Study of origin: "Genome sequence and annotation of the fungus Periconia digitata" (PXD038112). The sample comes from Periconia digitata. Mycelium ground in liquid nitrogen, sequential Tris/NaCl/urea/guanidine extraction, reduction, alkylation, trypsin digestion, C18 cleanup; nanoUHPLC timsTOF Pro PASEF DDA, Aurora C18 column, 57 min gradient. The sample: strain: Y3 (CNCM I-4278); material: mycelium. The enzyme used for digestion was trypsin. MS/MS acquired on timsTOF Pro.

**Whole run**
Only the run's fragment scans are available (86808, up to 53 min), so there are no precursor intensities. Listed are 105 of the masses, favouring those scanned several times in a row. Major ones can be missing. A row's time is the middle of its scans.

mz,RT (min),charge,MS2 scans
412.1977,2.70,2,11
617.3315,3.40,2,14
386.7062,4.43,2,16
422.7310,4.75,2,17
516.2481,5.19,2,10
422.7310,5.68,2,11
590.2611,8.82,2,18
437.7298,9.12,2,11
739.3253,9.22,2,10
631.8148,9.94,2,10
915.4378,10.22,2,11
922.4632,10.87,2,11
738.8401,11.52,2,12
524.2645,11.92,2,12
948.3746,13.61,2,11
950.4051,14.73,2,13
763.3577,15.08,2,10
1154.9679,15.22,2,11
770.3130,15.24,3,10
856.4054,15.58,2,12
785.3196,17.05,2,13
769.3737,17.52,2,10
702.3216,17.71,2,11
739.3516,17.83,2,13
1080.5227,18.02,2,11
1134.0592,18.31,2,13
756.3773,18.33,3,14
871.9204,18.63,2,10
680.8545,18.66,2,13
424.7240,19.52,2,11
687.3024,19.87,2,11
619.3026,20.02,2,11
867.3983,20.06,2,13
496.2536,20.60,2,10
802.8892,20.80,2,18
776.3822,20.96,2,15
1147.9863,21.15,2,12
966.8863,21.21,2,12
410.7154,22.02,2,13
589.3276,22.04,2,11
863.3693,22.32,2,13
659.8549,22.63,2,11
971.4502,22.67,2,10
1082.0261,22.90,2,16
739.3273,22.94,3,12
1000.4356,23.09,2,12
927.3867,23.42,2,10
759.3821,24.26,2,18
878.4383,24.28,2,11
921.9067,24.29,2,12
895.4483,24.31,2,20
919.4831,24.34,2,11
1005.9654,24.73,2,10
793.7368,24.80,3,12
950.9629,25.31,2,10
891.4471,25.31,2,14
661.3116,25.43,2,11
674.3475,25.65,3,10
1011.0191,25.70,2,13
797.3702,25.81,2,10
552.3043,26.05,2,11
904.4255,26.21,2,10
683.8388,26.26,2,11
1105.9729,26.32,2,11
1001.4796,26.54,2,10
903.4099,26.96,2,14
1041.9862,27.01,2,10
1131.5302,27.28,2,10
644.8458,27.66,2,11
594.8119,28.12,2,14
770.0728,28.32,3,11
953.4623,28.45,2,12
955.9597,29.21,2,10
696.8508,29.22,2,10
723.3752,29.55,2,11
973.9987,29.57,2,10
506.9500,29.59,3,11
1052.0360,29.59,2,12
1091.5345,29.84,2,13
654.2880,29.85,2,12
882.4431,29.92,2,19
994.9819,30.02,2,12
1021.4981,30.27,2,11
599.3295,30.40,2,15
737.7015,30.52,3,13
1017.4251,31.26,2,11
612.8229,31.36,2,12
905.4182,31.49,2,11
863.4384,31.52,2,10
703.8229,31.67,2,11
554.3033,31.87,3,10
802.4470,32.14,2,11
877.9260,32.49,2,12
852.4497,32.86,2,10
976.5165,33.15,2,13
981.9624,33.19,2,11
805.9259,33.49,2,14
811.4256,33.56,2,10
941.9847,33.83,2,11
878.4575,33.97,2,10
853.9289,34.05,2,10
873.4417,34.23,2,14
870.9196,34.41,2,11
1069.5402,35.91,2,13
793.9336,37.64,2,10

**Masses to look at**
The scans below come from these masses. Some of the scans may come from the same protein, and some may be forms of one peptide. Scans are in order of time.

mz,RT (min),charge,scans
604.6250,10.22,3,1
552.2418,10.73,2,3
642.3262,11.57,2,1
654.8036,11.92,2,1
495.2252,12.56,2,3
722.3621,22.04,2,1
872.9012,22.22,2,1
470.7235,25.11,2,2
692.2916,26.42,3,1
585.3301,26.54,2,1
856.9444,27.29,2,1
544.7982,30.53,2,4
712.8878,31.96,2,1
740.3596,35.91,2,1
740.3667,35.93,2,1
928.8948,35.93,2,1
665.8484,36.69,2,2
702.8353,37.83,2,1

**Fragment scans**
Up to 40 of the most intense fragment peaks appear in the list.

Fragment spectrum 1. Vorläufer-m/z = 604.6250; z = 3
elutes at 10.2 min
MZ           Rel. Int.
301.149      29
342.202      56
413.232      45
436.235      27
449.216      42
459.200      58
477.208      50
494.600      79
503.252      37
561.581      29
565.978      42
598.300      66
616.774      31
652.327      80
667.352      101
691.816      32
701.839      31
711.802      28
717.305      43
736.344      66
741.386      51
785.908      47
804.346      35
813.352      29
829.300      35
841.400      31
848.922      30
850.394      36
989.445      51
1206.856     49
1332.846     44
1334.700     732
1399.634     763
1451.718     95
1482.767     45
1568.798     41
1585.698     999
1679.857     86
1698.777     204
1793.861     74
ID: IIDAPADQPSHGSSTSTK
P(correct): 90%
Not ruled out: none found
Explained peaks:
y4	436.24
y14	1399.63
y16	1585.70
y17	1698.78
b3	342.20
b4	413.23
y14-NH3++	691.82

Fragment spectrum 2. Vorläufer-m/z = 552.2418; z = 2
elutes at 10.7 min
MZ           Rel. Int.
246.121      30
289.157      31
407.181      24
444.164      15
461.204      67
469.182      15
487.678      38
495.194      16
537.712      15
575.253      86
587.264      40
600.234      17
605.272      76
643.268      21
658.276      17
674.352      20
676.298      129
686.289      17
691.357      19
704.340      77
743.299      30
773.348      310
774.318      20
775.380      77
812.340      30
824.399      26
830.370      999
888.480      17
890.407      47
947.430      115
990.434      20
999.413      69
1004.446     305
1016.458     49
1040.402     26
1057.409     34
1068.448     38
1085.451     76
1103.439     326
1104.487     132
ID: SWGPTNGDNR
P(correct): 99%
Not ruled out: none found
Explained peaks:
y2	289.16
y4	461.20
y5	575.25
y6	676.30
y7	773.35
y8	830.37
y9	1016.46
b6	643.27
y6-H2O	658.28
y8-NH3++	407.18
y9-NH3	999.41
a2	246.12

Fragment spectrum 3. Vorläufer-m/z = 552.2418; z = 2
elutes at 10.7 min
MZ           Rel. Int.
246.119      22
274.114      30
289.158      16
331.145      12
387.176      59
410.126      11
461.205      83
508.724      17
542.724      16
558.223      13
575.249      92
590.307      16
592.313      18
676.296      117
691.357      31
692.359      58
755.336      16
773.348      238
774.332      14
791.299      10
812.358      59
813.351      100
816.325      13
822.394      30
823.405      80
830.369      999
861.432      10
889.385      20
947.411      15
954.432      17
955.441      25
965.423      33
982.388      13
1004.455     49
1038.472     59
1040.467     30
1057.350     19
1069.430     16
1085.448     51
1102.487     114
Same precursor as scan 2 and at about the same time. The peaks in common include that scan's y2, y4, y5, y6, y7 and y8.
ID: SWGPTNGDNR
P(correct): 99%
Not ruled out: none found
Explained peaks:
y2	289.16
y4	461.21
y5	575.25
y6	676.30
y7	773.35
y7++	387.18
y8	830.37
y9++	508.72
b2	274.11
y5-NH3	558.22
y7-H2O	755.34
y8-H2O	812.36
y8-NH3	813.35
a2	246.12

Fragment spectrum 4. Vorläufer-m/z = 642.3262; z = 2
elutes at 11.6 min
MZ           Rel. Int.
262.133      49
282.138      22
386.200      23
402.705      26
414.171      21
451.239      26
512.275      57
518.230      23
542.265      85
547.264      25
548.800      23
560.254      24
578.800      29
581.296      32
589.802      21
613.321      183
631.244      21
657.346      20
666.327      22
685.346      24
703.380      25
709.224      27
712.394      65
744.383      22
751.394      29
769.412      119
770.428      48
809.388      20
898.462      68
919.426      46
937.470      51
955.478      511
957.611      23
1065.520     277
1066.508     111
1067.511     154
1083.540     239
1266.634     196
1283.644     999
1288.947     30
ID: SLQGEGVTLHDK
P(correct): 99%
Not ruled out: none found
Explained peaks:
y2	262.13
y4	512.28
y5	613.32
y6	712.39
y7	769.41
y8	898.46
y9	955.48
y10	1083.54
y10++	542.27
b4	386.20
y7-H2O	751.39
y9-H2O	937.47
y10-H2O	1065.52
y10-NH3	1066.51
y11-H2O++	589.80
precursor	1283.64

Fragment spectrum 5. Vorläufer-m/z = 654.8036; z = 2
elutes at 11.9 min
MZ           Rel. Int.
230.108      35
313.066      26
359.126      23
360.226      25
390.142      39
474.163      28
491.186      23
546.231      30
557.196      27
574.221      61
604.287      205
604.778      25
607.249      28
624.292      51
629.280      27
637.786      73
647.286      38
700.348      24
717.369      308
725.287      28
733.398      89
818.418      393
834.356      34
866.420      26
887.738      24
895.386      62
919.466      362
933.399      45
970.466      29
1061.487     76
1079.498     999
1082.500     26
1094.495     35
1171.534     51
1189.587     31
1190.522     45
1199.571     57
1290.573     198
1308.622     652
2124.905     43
ID: TQC(+57.02)TTLEDNVK
P(correct): 99%
Not ruled out: none found
Explained peaks:
y3	360.23
y5	604.29
y6	717.37
y7	818.42
y8	919.47
y9	1079.50
b2	230.11
b3	390.14
b4	491.19
b7	834.36
y6-NH3	700.35
y9-H2O	1061.49
y10-NH3	1190.52
b4-NH3	474.16
b5-H2O	574.22

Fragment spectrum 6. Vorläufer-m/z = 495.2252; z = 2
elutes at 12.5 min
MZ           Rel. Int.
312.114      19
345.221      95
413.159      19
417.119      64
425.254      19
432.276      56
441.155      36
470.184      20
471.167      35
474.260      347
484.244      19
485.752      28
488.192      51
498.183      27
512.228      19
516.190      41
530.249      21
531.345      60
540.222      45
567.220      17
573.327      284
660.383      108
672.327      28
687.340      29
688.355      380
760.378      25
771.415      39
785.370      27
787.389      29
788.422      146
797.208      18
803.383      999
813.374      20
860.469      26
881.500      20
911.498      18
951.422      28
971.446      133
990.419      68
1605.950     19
ID: GEDDVEGIR
P(correct): 99%
Not ruled out: none found
Explained peaks:
y3	345.22
y4	474.26
y5	573.33
y6	688.36
y7	803.38
b4	417.12
b5	516.19
y7-H2O	785.37
b5-H2O	498.18
a5	488.19

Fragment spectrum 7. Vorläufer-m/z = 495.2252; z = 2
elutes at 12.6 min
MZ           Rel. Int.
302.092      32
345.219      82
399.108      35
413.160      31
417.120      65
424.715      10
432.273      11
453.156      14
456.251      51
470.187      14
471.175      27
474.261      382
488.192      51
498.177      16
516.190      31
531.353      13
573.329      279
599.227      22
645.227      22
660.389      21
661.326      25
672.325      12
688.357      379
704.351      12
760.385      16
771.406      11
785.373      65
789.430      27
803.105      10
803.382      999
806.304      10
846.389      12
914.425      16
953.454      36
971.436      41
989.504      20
Same precursor as scan 6 and at about the same time. Shared peaks include scan 6's b4, b5, y3, y4, y5, y6 and y7.
ID: GEDDVEGIR
P(correct): 99%
Not ruled out: none found
Explained peaks:
y3	345.22
y4	474.26
y5	573.33
y6	688.36
y7	803.38
b3	302.09
b4	417.12
b5	516.19
b6	645.23
y4-H2O	456.25
y7-H2O	785.37
y8-H2O	914.43
b4-H2O	399.11
b5-H2O	498.18
a5	488.19

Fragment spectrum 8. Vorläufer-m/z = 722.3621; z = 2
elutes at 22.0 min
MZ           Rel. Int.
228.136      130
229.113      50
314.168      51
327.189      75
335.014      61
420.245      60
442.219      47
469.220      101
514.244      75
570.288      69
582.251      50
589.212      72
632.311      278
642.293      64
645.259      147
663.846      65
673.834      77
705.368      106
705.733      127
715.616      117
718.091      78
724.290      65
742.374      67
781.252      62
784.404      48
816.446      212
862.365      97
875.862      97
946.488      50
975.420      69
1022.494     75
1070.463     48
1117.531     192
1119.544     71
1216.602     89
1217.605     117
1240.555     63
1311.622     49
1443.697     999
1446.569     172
ID: VQVDGELAPDVSSK
P(correct): 90%
Not ruled out: none found
Explained peaks:
y4	420.25
y8	816.45
y11	1117.53
y12	1216.60
b2	228.14
y12 isotope	1217.61

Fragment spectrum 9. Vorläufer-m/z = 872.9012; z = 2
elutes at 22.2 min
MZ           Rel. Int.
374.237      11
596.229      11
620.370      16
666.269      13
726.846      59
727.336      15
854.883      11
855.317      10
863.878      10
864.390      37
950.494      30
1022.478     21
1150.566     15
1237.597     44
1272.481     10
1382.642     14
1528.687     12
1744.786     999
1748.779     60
ID: YEAGSSAENSEFVLNK
P(correct): 99%
Not ruled out: none found
Explained peaks:
y3	374.24
y5	620.37
y8	950.49
y10	1150.57
y11	1237.60
y14++	726.85
b7	666.27
b12	1272.48
precursor-NH3++	864.39
precursor	1744.79

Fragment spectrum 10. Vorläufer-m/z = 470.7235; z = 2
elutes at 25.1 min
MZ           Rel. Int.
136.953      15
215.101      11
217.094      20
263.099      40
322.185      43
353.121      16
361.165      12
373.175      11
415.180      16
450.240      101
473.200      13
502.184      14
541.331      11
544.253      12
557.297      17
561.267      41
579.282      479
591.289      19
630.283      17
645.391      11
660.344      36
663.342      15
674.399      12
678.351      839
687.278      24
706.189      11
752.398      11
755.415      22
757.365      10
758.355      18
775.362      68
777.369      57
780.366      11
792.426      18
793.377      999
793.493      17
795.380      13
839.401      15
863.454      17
ID: FDVEQFR
P(correct): 99%
Not ruled out: none found
Explained peaks:
y2	322.19
y3	450.24
y4	579.28
y5	678.35
y6	793.38
b2	263.10
y4-H2O	561.27
y5-H2O	660.34
y6-H2O	775.36
b4-H2O	473.20
internal-DV	215.10

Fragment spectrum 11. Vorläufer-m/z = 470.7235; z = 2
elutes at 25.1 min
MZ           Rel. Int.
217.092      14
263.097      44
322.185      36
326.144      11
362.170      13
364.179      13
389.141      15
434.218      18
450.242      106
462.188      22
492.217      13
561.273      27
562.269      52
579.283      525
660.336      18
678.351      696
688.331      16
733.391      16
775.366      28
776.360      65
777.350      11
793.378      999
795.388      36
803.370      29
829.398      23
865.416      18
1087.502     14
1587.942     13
Same precursor as scan 10 and at about the same time. Shared peaks include that scan's b2, y2, y3, y4, y5 and y6.
ID: FDVEQFR
P(correct): 99%
Not ruled out: none found
Explained peaks:
y2	322.19
y3	450.24
y4	579.28
y5	678.35
y6	793.38
b2	263.10
b3	362.17
y4-H2O	561.27
y5-H2O	660.34
y6-H2O	775.37

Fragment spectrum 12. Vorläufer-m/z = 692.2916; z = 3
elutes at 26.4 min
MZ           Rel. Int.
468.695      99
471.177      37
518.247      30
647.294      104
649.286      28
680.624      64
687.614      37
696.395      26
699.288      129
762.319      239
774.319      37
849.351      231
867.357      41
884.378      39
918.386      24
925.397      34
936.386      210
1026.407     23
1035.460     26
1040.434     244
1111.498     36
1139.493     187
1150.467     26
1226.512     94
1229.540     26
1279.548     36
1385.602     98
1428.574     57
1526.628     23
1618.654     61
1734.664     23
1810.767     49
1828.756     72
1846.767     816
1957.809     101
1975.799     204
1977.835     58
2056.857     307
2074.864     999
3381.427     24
ID: VELDAHMEDVSSDEDLDR
P(correct): 99%
Not ruled out: none found
Explained peaks:
y4	518.25
y5	647.29
y6	762.32
y7	849.35
y8	936.39
y8++	468.70
y9	1035.46
y10	1150.47
y11	1279.55
y13++	774.32
y14	1618.65
y15++	867.36
y16	1846.77
y17	1975.80
b8	925.40
b9	1040.43
b10	1139.49
b11	1226.51
b13	1428.57
y8-H2O	918.39
y16-H2O	1828.76
y17-H2O	1957.81
b16-H2O++	884.38
a10	1111.50
precursor	2074.86

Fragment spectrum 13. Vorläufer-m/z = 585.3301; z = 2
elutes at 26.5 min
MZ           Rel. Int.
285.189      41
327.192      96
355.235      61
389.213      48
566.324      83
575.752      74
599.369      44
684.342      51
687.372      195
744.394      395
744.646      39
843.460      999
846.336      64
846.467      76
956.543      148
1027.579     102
ID: AAAIVGNLADVR
P(correct): 99%
Not ruled out: none found
Explained peaks:
y3	389.21
y6	687.37
y7	744.39
y8	843.46
y9	956.54
y10	1027.58

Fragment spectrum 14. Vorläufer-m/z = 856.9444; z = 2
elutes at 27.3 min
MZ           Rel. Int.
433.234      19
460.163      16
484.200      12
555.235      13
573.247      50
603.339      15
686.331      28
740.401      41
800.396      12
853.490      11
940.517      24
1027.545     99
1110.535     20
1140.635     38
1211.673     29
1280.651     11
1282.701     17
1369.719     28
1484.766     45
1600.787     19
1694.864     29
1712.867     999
ID: IDDSAALSSIHAVAASGK
P(correct): 99%
Not ruled out: none found
Explained peaks:
y5	433.23
y7	603.34
y8	740.40
y9	853.49
y10	940.52
y11	1027.55
y12	1140.64
y13	1211.67
y14	1282.70
y15	1369.72
y16	1484.77
y17++	800.40
b6	573.25
b7	686.33
b11	1110.54
b13	1280.65
b5-H2O	484.20
b6-H2O	555.24
precursor	1712.87

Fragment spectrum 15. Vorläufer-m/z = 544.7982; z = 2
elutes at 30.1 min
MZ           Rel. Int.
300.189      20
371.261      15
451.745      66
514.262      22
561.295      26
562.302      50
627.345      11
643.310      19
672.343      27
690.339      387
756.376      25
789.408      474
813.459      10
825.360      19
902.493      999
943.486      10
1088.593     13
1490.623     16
ID: SVLVEWVEK
P(correct): 99%
Not ruled out: none found
Explained peaks:
y4	561.30
y5	690.34
y6	789.41
y7	902.49
y7++	451.75
b3	300.19
b7	813.46
y5-H2O	672.34
precursor	1088.59
internal-VEWV	514.26

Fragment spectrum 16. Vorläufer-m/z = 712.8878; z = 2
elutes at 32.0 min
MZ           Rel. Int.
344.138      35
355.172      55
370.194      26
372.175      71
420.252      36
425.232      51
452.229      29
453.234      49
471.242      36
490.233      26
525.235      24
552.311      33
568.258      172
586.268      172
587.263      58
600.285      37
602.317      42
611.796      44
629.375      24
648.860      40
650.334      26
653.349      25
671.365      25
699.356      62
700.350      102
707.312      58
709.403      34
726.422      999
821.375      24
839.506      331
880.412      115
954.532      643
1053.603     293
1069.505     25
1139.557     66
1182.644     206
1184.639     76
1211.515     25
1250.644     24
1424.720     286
ID: EIEVDLPNQVIR
P(correct): 99%
Not ruled out: none found
Explained peaks:
y5	629.38
y6	726.42
y7	839.51
y7++	420.25
y8	954.53
y9	1053.60
y10	1182.64
b3	372.18
b4	471.24
b5	586.27
b6	699.36
b11	1250.64
y6-NH3	709.40
b4-H2O	453.23
b5-H2O	568.26
internal-PNQVI	552.31

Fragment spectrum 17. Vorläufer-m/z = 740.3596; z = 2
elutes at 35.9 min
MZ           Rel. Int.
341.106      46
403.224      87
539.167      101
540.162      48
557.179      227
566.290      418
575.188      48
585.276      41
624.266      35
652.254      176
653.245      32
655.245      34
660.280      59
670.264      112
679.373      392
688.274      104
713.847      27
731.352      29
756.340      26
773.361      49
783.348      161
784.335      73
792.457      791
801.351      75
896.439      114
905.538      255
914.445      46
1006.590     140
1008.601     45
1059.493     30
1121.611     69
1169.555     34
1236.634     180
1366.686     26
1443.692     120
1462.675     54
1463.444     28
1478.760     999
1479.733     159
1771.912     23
ID: ENDDTILLYIDR
P(correct): 99%
Not ruled out: none found
Explained peaks:
y3	403.22
y4	566.29
y5	679.37
y6	792.46
y7	905.54
y8	1006.59
y9	1121.61
y10	1236.63
b5	575.19
b6	688.27
b7	801.35
b8	914.45
b3-H2O	341.11
b5-H2O	557.18
b6-H2O	670.26
b7-H2O	783.35
b7-NH3	784.34
b8-H2O	896.44
b9-H2O	1059.49
a6	660.28
a7	773.36
precursor-H2O++	731.35

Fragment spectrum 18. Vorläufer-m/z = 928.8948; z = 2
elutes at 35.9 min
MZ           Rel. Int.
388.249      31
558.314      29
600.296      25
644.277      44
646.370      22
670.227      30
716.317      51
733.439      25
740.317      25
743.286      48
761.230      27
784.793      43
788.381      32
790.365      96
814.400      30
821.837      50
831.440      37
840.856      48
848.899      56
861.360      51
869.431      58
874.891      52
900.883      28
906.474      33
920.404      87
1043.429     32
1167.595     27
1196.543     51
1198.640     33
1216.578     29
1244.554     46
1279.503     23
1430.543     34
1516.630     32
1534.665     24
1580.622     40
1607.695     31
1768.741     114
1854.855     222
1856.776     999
ID: LKEGGDVDDWESYLC(+57.02)A
P(correct): 80%
Not ruled out: none of these, 20%
Explained peaks:
y8	1043.43
b6	600.30
b8	814.40
b11	1244.55
b14	1607.70
precursor-NH3++	920.40

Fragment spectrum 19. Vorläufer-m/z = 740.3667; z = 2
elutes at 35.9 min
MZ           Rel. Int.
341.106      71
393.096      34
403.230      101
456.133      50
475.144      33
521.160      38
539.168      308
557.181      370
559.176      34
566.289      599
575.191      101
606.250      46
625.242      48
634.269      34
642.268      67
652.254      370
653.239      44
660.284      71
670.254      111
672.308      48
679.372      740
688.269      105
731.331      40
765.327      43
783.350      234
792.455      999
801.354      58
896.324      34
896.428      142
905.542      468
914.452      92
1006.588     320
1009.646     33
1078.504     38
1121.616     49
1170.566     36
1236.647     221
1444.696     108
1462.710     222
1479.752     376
The same precursor as scan 17 and at about the same time. Shared peaks include scan 17's y3, y4, y5, y6, y7, y8, y9 and y10.
ID: ENDDTILLYIDR
P(correct): 99%
Not ruled out: none found
Explained peaks:
y3	403.23
y4	566.29
y5	679.37
y6	792.46
y7	905.54
y8	1006.59
y9	1121.62
y10	1236.65
b5	575.19
b6	688.27
b7	801.35
b8	914.45
b3-H2O	341.11
b4-H2O	456.13
b5-H2O	557.18
b6-H2O	670.25
b7-H2O	783.35
b8-H2O	896.43
a6	660.28

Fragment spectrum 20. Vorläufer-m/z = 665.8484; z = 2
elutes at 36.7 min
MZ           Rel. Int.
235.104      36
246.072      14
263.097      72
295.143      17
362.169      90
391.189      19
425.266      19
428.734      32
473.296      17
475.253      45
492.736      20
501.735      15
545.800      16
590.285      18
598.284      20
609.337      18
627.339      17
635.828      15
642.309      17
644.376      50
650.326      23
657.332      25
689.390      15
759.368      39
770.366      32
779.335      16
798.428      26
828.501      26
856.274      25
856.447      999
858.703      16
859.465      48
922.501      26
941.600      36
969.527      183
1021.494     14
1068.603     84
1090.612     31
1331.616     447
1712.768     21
ID: DFVIPDQIIDR
P(correct): 90%
Not ruled out: none found
Explained peaks:
y5	644.38
y7	856.45
y7++	428.73
y8	969.53
y9	1068.60
b3	362.17
b4	475.25
y5-NH3	627.34
a2	235.10
precursor-NH3++	657.33

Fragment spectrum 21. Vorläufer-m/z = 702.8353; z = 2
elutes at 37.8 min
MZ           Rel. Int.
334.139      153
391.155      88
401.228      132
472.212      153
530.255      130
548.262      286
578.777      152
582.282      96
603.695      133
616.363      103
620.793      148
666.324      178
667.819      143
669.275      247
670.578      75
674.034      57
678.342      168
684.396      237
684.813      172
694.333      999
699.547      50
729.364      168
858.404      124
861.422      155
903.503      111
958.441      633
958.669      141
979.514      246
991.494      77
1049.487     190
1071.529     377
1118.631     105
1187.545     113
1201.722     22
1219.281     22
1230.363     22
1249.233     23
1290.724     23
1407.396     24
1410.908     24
ID: AFDLTYFGLDDK
P(correct): 90%
Not ruled out: none found
Explained peaks:
y6	694.33
y8	958.44
y9	1071.53
b3	334.14
b5	548.26
b7	858.40
b5-H2O	530.26

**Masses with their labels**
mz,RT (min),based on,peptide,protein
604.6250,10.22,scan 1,IIDAPADQPSHGSSTSTK,3-isopropylmalate dehydratase (A0A9W4UJR9)
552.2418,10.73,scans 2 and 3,SWGPTNGDNR,Carboxylic ester hydrolase (A0A9W4UKR8)
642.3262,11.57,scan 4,SLQGEGVTLHDK,S-methyl-5'-thioadenosine phosphorylase (A0A9W4UA58)
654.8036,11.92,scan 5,TQC(+57.02)TTLEDNVK,3-isopropylmalate dehydratase (A0A9W4UJR9)
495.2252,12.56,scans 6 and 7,GEDDVEGIR,Carboxylic ester hydrolase (A0A9W4UKR8)
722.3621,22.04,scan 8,VQVDGELAPDVSSK,3-isopropylmalate dehydratase (A0A9W4UJR9)
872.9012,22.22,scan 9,YEAGSSAENSEFVLNK,3-isopropylmalate dehydratase (A0A9W4UJR9)
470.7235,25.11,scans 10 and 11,FDVEQFR,3-isopropylmalate dehydratase (A0A9W4UJR9)
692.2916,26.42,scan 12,VELDAHMEDVSSDEDLDR,3-isopropylmalate dehydratase (A0A9W4UJR9)
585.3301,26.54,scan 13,AAAIVGNLADVR,3-isopropylmalate dehydratase (A0A9W4UJR9)
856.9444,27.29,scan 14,IDDSAALSSIHAVAASGK,3-isopropylmalate dehydratase (A0A9W4UJR9)
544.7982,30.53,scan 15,SVLVEWVEK,Carboxylic ester hydrolase (A0A9W4UKR8)
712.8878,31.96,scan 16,EIEVDLPNQVIR,3-isopropylmalate dehydratase (A0A9W4UJR9)
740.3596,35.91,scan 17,ENDDTILLYIDR,3-isopropylmalate dehydratase (A0A9W4UJR9)
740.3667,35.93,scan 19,ENDDTILLYIDR,3-isopropylmalate dehydratase (A0A9W4UJR9)
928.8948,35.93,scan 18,LKEGGDVDDWESYLC(+57.02)A (uncertain),"Carboxylic ester hydrolase (A0A9W4UKR8), if the peptide is right"
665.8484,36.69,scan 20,DFVIPDQIIDR,S-methyl-5'-thioadenosine phosphorylase (A0A9W4UA58)
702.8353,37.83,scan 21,AFDLTYFGLDDK,3-isopropylmalate dehydratase (A0A9W4UJR9)

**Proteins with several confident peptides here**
- Scans 1, 5, 8, 9, 10, 11, 12, 13, 14, 16, 17, 19 and 21: 11 peptides of 3-isopropylmalate dehydratase (PDIGIT_LOCUS10583, A0A9W4UJR9). These scans cover residues 25-36, 94-116, 181-194, 468-479, 495-530, 583-598, 658-687 and 697-703 of its 774 residues.
- Scans 2, 3, 6, 7 and 15: 3 peptides of Carboxylic ester hydrolase (PDIGIT_LOCUS9791, A0A9W4UKR8). These scans cover residues 469-496 of its 524 residues. Scan 18 may belong here too.
- Scans 4 and 20: 2 peptides of S-methyl-5'-thioadenosine phosphorylase (PDIGIT_LOCUS4932, A0A9W4UA58). These scans cover residues 144-154 and 192-203 of its 342 residues.